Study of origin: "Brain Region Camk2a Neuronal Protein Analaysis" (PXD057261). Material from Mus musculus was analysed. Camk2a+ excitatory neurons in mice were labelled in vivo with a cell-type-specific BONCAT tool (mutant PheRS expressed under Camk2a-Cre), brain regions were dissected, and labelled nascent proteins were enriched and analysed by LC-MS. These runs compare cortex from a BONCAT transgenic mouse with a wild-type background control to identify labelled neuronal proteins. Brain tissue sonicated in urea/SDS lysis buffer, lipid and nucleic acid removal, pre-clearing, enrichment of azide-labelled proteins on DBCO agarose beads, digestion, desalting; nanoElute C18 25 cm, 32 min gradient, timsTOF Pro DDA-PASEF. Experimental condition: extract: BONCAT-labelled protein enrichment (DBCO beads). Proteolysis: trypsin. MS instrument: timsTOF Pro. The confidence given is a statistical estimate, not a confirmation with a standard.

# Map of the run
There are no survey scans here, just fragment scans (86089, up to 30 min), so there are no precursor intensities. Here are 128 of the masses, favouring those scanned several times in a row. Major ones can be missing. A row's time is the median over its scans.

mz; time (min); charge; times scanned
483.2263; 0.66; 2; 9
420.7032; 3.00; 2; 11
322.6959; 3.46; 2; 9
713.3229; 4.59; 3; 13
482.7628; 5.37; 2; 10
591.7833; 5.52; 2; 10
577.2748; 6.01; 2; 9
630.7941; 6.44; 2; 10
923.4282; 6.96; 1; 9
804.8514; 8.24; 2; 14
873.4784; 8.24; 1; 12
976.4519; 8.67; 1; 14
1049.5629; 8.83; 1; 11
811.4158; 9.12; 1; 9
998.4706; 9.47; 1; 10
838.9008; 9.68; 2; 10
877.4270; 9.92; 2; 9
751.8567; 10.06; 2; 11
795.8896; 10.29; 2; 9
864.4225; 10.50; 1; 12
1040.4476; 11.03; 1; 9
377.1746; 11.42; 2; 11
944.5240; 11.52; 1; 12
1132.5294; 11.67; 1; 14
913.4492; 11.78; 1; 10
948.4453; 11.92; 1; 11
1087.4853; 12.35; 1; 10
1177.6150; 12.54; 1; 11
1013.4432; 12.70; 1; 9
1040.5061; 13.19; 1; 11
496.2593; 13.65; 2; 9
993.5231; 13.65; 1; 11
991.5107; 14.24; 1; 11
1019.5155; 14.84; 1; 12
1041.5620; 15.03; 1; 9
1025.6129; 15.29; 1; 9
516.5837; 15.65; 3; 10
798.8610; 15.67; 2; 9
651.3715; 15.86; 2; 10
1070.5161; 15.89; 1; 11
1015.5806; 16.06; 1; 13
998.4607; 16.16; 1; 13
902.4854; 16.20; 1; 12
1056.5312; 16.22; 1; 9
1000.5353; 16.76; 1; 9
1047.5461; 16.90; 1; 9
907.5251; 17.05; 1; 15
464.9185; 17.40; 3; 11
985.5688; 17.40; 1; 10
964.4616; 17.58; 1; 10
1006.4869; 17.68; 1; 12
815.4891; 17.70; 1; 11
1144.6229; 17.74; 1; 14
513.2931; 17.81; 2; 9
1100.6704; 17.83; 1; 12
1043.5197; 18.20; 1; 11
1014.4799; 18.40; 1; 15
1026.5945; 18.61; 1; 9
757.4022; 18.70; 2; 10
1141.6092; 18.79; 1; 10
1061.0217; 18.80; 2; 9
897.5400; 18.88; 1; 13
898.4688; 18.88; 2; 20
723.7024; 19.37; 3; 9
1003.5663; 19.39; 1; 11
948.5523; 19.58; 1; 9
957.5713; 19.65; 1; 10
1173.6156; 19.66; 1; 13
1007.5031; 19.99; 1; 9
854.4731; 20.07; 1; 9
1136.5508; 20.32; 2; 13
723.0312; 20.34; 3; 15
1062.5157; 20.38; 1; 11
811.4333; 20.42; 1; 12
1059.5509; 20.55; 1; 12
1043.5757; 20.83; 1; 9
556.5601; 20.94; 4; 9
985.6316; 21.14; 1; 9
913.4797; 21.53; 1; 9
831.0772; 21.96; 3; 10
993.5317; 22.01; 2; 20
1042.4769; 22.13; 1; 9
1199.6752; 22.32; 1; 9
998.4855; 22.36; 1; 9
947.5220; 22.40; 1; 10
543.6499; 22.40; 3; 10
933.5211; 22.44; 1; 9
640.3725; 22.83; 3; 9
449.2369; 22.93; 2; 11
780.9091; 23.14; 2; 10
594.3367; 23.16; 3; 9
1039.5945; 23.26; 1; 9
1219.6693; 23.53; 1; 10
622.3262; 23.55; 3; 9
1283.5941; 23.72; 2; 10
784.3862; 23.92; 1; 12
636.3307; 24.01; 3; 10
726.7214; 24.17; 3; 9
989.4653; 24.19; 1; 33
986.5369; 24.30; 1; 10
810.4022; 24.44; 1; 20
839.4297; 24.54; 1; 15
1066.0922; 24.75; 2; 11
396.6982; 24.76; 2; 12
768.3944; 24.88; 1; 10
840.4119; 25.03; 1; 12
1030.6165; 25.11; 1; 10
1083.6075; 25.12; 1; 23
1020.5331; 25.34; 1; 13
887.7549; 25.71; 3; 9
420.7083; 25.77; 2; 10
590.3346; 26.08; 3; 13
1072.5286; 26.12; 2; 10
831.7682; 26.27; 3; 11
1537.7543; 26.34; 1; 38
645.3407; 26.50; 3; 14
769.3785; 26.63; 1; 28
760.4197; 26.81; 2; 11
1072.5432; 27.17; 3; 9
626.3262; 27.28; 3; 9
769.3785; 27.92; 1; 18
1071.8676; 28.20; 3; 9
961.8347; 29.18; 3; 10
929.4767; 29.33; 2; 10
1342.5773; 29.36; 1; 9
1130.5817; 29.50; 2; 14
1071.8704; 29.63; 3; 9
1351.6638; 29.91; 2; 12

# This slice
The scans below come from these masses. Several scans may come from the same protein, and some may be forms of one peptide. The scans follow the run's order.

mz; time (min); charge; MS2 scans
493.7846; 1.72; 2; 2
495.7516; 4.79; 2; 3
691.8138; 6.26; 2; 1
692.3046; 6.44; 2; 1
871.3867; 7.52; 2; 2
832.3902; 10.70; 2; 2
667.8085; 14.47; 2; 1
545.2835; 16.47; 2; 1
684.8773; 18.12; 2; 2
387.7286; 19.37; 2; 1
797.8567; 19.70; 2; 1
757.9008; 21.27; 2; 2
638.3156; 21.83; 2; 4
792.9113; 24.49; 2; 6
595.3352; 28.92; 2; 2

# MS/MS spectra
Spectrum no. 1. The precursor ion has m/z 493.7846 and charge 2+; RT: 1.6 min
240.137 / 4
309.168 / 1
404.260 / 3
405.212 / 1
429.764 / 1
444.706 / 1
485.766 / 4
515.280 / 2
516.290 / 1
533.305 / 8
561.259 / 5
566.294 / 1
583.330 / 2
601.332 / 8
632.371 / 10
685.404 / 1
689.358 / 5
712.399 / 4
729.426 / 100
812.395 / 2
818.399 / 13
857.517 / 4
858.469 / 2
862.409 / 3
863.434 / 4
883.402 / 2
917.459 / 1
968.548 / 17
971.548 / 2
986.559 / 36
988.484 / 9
Likeliest peptide: EKPVETRK
Estimated confidence: confident, 99%
Competing matches: -
Protein: Tropomodulin-2 (Tmod2, Q9JKK7)
Marked peaks:
y6 729.426
parent 986.559
y5 632.371
y4 533.305
b2-H2O 240.137
y6-NH3 712.399
y7 857.517
y3 404.260

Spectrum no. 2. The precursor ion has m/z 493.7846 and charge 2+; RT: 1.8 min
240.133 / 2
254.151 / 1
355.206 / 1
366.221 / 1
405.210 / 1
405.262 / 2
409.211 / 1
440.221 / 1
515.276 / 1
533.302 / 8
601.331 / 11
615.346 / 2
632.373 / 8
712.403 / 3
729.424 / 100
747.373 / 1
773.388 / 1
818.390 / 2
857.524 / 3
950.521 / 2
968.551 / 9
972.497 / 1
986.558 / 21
The same precursor as scan 1 and at about the same time. Recurring here: scan 1's y4, y5, y6 and y7.
Likeliest peptide: EKPVETRK
Estimated confidence: confident, 99%
Competing matches: -
Protein: Tropomodulin-2 (Tmod2, Q9JKK7)
Marked peaks:
y6 729.424
parent 986.558
y5 632.373
y4 533.302
y6-NH3 712.403
y7 857.524
b2-H2O 240.133
y5-NH3 615.346

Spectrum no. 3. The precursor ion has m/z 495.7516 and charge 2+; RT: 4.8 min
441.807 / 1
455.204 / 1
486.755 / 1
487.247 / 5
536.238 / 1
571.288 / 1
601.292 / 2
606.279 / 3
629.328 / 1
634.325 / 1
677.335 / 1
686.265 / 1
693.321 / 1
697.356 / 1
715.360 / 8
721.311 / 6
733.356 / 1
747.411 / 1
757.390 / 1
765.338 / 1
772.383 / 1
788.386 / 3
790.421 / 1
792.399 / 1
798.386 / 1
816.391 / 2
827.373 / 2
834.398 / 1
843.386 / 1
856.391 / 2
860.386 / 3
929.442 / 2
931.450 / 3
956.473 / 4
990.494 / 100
Likeliest peptide: LRDSENTR
Estimated confidence: fairly confident, 90%
Competing matches: -
Protein: E3 ubiquitin-protein ligase ZFP91 (Zfp91, Q62511)
Marked peaks:
parent 990.494
y6 721.311
parent-NH3++ 487.247
a7 788.386
y5 606.279
y7-NH3 860.386
b5 601.292
b7 816.391
parent-H2O++ 486.755
b7-H2O 798.386

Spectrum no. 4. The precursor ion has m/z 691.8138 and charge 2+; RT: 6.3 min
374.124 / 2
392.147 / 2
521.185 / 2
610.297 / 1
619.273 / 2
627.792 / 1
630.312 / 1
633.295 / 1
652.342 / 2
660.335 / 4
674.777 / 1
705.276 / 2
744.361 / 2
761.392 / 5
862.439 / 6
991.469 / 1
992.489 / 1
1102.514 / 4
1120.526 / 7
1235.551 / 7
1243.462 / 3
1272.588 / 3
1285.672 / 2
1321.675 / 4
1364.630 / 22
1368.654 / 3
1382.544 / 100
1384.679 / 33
Likeliest peptide: FDEETTNGEGRK
Estimated confidence: confident, 99%
Competing matches: -
Protein: Tropomodulin-2 (Tmod2, Q9JKK7)
Marked peaks:
y11 1235.551
y10 1120.526
y8 862.439
y7 761.392
y10-H2O 1102.514
y6 660.335
b4 521.185
b6-H2O 705.276
y7-NH3 744.361
b3 392.147
y9 991.469

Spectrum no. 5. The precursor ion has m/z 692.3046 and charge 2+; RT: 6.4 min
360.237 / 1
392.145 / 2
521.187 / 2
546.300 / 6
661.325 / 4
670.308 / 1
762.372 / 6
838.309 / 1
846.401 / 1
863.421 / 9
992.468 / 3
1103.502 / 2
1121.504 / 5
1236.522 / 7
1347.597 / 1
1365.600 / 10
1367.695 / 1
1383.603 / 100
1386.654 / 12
Relative to scan 4, the neutral mass is about 0.98 Da heavier. The peaks in common include that scan's b3 and b4. Moved by the same mass: that scan's y6 to 661.325, y7 to 762.372, y8 to 863.421, y9 to 992.468, y10 to 1121.504.
Likeliest peptide: FDEETTN[Deamidated]GEGRK
Estimated confidence: confident, 99%
Competing matches: -
Protein: Tropomodulin-2 (Tmod2, Q9JKK7)
Marked peaks:
parent 1383.603
y8 863.421
y11 1236.522
y5 546.300
y7 762.372
y10 1121.504
y6 661.325
y9 992.468
y10-H2O 1103.502
b3 392.145
b4 521.187
b7 838.309
y8-NH3 846.401
y3 360.237

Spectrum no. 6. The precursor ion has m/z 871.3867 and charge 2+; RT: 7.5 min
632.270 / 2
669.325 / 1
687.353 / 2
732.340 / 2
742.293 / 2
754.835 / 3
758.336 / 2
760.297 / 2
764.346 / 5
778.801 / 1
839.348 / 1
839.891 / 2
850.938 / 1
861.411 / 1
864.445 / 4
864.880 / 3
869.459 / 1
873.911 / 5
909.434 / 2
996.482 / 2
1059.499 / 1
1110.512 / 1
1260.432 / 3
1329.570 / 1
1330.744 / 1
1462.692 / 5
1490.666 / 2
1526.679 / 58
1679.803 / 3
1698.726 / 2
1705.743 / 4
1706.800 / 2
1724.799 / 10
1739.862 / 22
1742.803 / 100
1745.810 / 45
Likeliest peptide: SQPTAM[Oxidation]NSIM[Oxidation]ETGNTK
Estimated confidence: fairly confident, 90%
Competing matches: -
Protein: Pleiotropic regulator 1 (Plrg1, Q922V4)
Marked peaks:
y14 1526.679
y14-CH4SO 1462.692
y14-H2O++ 754.835
y8 909.434
b6 632.270
y10 1110.512

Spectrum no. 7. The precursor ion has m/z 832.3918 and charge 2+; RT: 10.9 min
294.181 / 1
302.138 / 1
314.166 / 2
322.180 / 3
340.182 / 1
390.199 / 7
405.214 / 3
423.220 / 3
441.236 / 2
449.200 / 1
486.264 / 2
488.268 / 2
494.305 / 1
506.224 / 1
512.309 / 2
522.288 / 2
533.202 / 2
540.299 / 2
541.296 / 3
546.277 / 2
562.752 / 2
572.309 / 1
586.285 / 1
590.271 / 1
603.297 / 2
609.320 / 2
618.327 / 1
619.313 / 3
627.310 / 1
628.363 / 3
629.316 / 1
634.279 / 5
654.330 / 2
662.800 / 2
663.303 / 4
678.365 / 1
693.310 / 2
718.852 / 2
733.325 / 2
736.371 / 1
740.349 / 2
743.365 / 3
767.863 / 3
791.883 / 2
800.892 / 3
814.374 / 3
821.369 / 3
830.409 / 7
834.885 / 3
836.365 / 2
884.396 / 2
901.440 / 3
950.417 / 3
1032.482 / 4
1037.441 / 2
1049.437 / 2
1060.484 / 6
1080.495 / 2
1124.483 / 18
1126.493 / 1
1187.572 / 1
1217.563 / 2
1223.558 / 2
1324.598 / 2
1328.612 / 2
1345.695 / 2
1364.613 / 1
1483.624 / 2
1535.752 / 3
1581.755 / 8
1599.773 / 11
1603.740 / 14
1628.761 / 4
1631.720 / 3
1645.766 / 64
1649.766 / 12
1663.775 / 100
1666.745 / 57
Likeliest peptide: EPITVSSEQM[Oxidation]SHFR
Estimated confidence: fairly confident, 90%
Competing matches: -
Protein: Carbonic anhydrase 2 (Ca2, P00920)
Marked peaks:
parent 1663.775
y9 1124.483
y9-CH4SO 1060.484
y7 950.417
b4-H2O 423.220
y13++ 767.863
b3-H2O 322.180
y6 821.369
y11 1324.598
b5-H2O 522.288
y5 693.310
b5 540.299
a5 512.309
y11++ 662.800
b4 441.236
y8 1037.441
y9++ 562.752
y10 1223.558
b6-H2O 609.320
y4 546.277
y5-CH4SO 629.316
b3 340.182

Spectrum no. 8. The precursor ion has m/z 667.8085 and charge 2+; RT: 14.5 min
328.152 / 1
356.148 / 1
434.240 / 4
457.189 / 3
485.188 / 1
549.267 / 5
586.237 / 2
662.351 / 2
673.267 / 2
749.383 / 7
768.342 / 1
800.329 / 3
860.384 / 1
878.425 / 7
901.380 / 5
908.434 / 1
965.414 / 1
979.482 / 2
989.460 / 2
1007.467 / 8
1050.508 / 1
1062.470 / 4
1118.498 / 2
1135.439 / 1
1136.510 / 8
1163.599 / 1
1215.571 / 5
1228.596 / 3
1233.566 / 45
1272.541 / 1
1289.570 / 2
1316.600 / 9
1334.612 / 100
Likeliest peptide: TPEEESIDWTK
Estimated confidence: confident, 99%
Competing matches: -
Protein: Vesicular integral-membrane protein VIP36 (Lman2, Q9DBH5)
Marked peaks:
parent 1334.612
y10 1233.566
y8 1007.467
y9 1136.510
y7 878.425
y6 749.383
y4 549.267
b8 901.380
y3 434.240
b4 457.189
b5 586.237
b6 673.267
y5 662.351
y9-H2O 1118.498
y8-H2O 989.460
b3 328.152
b7-H2O 768.342
internal-PEEE 485.188
internal-PEE 356.148

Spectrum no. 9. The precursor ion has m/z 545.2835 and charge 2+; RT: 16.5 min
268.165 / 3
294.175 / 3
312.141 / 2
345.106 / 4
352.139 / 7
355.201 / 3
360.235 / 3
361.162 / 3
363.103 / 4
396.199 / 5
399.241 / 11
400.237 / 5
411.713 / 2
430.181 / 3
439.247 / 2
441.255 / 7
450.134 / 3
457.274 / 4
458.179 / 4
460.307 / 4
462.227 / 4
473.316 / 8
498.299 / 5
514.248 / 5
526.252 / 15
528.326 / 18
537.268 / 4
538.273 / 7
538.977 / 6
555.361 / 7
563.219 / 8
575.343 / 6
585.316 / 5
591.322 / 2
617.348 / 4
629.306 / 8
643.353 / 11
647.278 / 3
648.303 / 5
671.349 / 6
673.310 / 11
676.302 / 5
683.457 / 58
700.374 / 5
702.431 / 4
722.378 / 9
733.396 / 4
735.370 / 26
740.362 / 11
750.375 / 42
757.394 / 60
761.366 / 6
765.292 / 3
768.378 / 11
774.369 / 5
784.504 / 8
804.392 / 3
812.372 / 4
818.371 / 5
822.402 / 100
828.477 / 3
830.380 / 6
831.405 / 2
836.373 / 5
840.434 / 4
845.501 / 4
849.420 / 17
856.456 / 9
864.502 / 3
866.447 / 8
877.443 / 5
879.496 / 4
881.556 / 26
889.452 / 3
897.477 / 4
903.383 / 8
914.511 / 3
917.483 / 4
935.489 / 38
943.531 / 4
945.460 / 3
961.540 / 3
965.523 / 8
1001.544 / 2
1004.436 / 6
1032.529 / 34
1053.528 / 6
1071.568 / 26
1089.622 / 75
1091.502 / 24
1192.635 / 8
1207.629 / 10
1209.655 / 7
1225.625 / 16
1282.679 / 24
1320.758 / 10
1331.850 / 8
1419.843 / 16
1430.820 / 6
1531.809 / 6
Likeliest peptide: GPLSC[Carbamidomethyl]DSILK
Estimated confidence: confident, 99%
Competing matches: -
Protein: Cyclin-G-associated kinase (Gak, Q99KY4)
Marked peaks:
y7 822.402
y8 935.489
y9 1032.529
y6 735.370
y5 575.343
b8 830.380
y8-H2O 917.483
b8-H2O 812.372
y4 460.307
y7-H2O 804.392
b4 355.201
b3 268.165
y7++ 411.713

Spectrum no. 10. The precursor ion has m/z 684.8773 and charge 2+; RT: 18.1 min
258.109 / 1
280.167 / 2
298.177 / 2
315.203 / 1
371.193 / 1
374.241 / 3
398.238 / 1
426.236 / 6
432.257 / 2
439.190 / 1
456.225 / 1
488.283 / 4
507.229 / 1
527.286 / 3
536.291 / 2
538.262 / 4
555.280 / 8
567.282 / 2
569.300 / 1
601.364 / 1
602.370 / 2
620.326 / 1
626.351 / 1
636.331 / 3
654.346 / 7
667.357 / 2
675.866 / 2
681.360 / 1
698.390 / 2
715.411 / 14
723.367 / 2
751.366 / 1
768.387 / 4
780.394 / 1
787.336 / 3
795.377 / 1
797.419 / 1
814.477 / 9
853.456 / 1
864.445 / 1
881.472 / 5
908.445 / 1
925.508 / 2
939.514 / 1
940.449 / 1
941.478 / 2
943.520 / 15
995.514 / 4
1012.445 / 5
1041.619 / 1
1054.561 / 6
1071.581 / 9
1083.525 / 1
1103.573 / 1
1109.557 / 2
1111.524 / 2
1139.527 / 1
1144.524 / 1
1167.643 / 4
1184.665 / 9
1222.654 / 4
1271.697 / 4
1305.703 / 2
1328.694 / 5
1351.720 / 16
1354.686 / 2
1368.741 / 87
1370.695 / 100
Likeliest peptide: PSLQEVNLNNIK
Estimated confidence: confident, 99%
Competing matches: -
Protein: Tropomodulin-2 (Tmod2, Q9JKK7)
Marked peaks:
parent 1368.741
y8 943.520
y6 715.411
y7 814.477
y10 1184.665
y9 1071.581
b5 555.280
b6 654.346
b4 426.236
y9-NH3 1054.561
b8 881.472
b11 1222.654
b7 768.387
b9 995.514
y11 1271.697
y4 488.283
y10-NH3 1167.643
y9-H2O++ 527.286
b6-H2O 636.331
y3 374.241
y6-NH3 698.390
y8-H2O 925.508
b3 298.177
b3-H2O 280.167
parent-H2O++ 675.866
y9++ 536.291
b10 1109.557
y5 601.364
a6 626.351
b7-NH3 751.366
internal-LQE 371.193
b8-NH3 864.445
a4 398.238

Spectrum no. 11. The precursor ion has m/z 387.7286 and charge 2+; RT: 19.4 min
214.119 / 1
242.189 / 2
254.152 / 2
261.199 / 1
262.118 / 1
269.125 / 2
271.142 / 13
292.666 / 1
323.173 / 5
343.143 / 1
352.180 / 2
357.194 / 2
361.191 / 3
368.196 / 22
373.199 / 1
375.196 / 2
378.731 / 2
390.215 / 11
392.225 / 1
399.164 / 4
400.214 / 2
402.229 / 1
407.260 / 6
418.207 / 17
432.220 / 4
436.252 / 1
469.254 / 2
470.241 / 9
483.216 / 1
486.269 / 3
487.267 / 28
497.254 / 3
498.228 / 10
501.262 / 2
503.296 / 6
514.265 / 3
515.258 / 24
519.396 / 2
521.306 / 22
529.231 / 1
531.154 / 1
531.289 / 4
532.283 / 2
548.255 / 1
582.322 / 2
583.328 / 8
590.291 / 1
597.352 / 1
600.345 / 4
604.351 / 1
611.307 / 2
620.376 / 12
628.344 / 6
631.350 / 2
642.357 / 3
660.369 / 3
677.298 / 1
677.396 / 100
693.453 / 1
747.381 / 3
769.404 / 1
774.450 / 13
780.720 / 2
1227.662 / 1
Likeliest peptide: PGVNFLK
Estimated confidence: confident, 99%
Competing matches: -
Protein: Vesicular integral-membrane protein VIP36 (Lman2, Q9DBH5)
Marked peaks:
y6 677.396
a5 487.267
b5 515.258
y4 521.306
b4 368.196
internal-GVNF 418.207
parent 774.450
internal-GVN 271.142
y5 620.376
b5-NH3 498.228
b6 628.344
y4-H2O 503.296
y3 407.260
a6 600.345
y6-NH3 660.369
b5-H2O 497.254
b3 254.152
b6-NH3 611.307
internal-NF 262.118
internal-VN 214.119

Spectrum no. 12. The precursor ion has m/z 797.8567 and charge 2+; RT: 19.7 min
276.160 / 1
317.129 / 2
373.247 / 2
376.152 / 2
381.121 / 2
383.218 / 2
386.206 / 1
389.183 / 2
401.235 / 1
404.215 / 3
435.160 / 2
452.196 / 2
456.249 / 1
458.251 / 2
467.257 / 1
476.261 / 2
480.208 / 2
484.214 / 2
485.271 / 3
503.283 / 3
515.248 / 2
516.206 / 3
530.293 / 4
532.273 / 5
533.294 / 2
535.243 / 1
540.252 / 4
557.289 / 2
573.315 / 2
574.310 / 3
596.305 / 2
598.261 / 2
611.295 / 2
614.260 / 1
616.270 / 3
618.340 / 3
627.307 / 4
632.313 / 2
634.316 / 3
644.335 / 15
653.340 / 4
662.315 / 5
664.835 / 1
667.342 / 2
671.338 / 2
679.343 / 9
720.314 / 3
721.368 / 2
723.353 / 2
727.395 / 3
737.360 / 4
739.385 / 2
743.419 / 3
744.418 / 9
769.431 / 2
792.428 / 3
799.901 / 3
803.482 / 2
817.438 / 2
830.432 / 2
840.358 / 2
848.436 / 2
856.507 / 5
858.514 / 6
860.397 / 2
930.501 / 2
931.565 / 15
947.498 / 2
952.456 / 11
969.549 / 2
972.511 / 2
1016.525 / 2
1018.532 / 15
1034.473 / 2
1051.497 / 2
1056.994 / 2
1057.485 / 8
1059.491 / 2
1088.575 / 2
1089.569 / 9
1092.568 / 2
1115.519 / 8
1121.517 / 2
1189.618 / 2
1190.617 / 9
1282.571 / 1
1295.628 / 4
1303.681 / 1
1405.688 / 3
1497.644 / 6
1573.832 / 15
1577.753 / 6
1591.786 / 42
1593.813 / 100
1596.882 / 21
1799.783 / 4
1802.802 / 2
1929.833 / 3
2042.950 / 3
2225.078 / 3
Likeliest peptide: VGC[Carbamidomethyl]YYC[Carbamidomethyl]LFQQEK
Estimated confidence: fairly confident, 90%
Competing matches: -
Protein: Protein Njmu-R1 (Q9CYI0)
Marked peaks:
y7 952.456
y5 679.343
y8 1115.519
y5-NH3 662.315
y4 532.273
y3 404.215
y6 792.428
b3 317.129
y4-NH3 515.248
y3-H2O 386.206
y2 276.160

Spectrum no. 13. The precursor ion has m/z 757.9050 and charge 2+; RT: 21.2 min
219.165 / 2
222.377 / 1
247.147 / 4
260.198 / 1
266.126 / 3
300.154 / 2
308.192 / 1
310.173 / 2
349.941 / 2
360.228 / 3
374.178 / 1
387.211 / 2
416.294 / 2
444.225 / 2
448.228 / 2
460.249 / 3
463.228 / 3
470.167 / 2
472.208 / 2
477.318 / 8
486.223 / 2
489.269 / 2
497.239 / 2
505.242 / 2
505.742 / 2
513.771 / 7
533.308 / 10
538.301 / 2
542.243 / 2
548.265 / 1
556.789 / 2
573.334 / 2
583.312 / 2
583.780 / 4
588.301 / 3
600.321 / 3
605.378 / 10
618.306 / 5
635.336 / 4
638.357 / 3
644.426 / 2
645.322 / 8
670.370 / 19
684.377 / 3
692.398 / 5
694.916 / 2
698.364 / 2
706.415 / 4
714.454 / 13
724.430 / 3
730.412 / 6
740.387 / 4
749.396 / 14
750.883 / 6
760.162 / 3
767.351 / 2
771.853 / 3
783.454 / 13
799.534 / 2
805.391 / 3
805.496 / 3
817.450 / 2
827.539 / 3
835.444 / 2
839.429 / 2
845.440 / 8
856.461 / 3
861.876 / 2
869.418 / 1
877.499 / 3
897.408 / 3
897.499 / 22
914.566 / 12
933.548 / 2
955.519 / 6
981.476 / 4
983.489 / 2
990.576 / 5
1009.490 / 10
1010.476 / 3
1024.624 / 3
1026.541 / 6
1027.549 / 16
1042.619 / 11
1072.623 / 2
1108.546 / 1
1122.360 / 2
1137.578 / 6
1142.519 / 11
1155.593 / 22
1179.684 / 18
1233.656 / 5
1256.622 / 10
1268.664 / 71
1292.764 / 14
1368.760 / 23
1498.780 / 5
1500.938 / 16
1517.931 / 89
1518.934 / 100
Likeliest peptide: FVIEENLHC[Carbamidomethyl]IIK
Estimated confidence: confident, 99%
Competing matches: -
Protein: Nuclear cap-binding protein subunit 1 (Ncbp1, Q3UYV9)
Marked peaks:
y10 1268.664
y7 897.499
y9 1155.593
y5 670.370
parent-NH3++ 749.396
y6 783.454
b9 1142.519
y4 533.308
b7 845.440
y8++ 513.771
y9-H2O 1137.578
y8 1026.541
b5 618.306
b2 247.147
b3 360.228
y11++ 684.377
b4 489.269
a7 817.450
internal-IEEN 486.223
y2 260.198

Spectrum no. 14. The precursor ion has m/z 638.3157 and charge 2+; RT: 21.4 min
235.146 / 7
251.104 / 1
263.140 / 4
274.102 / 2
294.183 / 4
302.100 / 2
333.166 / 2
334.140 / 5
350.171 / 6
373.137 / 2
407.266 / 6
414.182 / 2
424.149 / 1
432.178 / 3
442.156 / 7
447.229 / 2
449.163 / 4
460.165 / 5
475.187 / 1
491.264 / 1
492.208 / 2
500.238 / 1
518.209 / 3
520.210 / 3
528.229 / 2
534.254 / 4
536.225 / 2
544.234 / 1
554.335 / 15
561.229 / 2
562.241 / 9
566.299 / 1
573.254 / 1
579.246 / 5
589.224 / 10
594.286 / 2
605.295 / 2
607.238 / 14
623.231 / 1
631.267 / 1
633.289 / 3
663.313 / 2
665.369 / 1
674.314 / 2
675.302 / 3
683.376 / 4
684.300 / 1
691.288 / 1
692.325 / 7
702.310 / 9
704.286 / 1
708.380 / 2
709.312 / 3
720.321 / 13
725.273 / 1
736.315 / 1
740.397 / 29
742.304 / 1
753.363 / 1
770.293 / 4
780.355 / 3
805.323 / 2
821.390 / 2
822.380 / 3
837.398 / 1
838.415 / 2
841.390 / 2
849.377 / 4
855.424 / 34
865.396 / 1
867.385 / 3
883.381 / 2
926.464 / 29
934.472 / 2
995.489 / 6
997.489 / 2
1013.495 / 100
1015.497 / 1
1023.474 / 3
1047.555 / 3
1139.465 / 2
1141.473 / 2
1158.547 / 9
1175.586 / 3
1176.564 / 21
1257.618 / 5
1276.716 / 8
Likeliest peptide: VYSADGEFLFK
Estimated confidence: confident, 99%
Competing matches: -
Protein: Tripartite motif-containing protein 3 (Trim3, Q9R1R2)
Marked peaks:
y9 1013.495
y7 855.424
y6 740.397
y8 926.464
y10 1176.564
y4 554.335
y10-H2O 1158.547
a2 235.146
y3 407.266
y9-H2O 995.489
b3 350.171
internal-GEF 334.140
y2 294.183
y5 683.376
b2 263.140
internal-DGE 302.100
internal-SAD 274.102
internal-ADGE 373.137
internal-YS 251.104
y5-H2O 665.369
b7-H2O 704.286

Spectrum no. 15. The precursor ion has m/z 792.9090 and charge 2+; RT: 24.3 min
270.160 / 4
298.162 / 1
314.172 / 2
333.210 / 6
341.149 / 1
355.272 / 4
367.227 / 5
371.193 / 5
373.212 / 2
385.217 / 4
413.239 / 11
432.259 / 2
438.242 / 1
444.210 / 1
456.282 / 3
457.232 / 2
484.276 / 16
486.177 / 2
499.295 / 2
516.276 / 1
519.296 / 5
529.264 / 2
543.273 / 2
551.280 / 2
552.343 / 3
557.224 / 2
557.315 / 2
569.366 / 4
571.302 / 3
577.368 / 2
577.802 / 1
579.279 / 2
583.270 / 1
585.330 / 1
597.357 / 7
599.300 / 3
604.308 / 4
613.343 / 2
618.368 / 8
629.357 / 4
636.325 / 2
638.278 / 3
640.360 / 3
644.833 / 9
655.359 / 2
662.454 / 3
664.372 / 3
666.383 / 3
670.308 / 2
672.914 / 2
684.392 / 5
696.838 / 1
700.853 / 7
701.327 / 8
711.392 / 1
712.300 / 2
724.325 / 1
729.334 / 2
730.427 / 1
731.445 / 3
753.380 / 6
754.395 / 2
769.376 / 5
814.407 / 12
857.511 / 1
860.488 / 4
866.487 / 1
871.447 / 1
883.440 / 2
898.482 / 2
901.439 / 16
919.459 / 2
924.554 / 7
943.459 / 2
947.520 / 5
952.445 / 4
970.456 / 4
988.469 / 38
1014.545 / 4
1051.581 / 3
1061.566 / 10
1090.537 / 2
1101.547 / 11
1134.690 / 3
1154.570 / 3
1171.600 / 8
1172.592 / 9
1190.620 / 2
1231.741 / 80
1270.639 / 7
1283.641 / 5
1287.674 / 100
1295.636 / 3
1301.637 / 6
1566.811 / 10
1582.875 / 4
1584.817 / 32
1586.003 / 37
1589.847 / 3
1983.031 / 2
Likeliest peptide: no confident match
Some peaks fit a peptide that may have been co-isolated: LKLPPIPVVPVSAQK [z=2] - b3 355.272, y6 629.357, y9 924.554, y11 1134.690, y12 1231.741

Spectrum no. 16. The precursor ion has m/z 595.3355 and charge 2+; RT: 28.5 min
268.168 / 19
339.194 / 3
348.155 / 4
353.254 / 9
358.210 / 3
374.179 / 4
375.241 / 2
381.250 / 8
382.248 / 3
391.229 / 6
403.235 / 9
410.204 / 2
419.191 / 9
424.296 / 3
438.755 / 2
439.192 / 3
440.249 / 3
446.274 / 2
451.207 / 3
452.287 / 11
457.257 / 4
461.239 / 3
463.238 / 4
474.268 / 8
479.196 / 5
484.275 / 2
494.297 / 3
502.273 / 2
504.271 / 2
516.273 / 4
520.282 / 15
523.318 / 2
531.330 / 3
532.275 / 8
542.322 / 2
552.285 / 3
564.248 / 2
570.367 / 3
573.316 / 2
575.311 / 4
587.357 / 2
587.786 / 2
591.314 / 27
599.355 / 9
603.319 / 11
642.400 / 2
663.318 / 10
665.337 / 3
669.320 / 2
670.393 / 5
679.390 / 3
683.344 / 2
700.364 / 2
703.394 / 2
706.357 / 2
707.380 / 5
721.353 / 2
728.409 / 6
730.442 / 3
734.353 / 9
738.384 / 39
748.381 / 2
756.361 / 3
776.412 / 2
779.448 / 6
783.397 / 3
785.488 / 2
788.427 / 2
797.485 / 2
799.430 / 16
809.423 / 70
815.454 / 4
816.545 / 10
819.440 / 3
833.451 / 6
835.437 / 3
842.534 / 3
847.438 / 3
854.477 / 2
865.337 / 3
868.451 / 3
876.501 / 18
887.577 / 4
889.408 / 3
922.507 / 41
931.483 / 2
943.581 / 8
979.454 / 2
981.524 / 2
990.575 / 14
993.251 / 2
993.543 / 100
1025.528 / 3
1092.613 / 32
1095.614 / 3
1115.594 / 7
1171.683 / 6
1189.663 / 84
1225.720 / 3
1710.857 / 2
Likeliest peptide: PVALAFAEMLK
Estimated confidence: confident, 99%
Competing matches: -
Protein: Tropomodulin-2 (Tmod2, Q9JKK7)
Marked peaks:
y9 993.543
parent 1189.663
y7 809.423
y8 922.507
y6 738.384
y10 1092.613
y5 591.314
b3 268.168
b8 799.430
y4 520.282
b5 452.287
internal-ALAF 403.235
a4 353.254
internal-AFAE 419.191
b6 599.355
b4 381.250
internal-FAEM 479.196
b7 670.393
internal-FAE 348.155
a7 642.400
y6-NH3 721.353
y4-H2O 502.273

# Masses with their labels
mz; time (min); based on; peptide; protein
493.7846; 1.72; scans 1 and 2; EKPVETRK; Tmod2
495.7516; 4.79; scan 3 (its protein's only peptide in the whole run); LRDSENTR; Zfp91 (rests on one peptide)
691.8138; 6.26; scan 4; FDEETTNGEGRK; Tmod2
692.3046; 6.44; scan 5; FDEETTN[Deamidated]GEGRK; Tmod2
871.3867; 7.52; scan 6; SQPTAM[Oxidation]NSIM[Oxidation]ETGNTK; Plrg1
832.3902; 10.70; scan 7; EPITVSSEQM[Oxidation]SHFR; Ca2
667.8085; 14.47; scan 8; TPEEESIDWTK; Lman2
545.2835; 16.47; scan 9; GPLSC[Carbamidomethyl]DSILK; Gak
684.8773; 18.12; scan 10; PSLQEVNLNNIK; Tmod2
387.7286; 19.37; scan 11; PGVNFLK; Lman2
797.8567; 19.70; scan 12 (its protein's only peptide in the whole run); VGC[Carbamidomethyl]YYC[Carbamidomethyl]LFQQEK; Protein Njmu-R1 (Q9CYI0) (rests on one peptide)
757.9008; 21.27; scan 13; FVIEENLHC[Carbamidomethyl]IIK; Ncbp1
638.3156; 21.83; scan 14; VYSADGEFLFK; Trim3
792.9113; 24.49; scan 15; no label; -
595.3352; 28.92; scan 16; PVALAFAEMLK; Tmod2

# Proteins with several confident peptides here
- Scans 1, 2, 4, 5, 10 and 16: 4 peptides of Tropomodulin-2 (Tmod2, Q9JKK7). These scans cover residues 102-109, 149-160, 197-208 and 241-251 of its 351 residues.
- Scans 8 and 11: 2 peptides of Vesicular integral-membrane protein VIP36 (Lman2, Q9DBH5). These scans cover residues 283-293 and 296-302 of its 358 residues.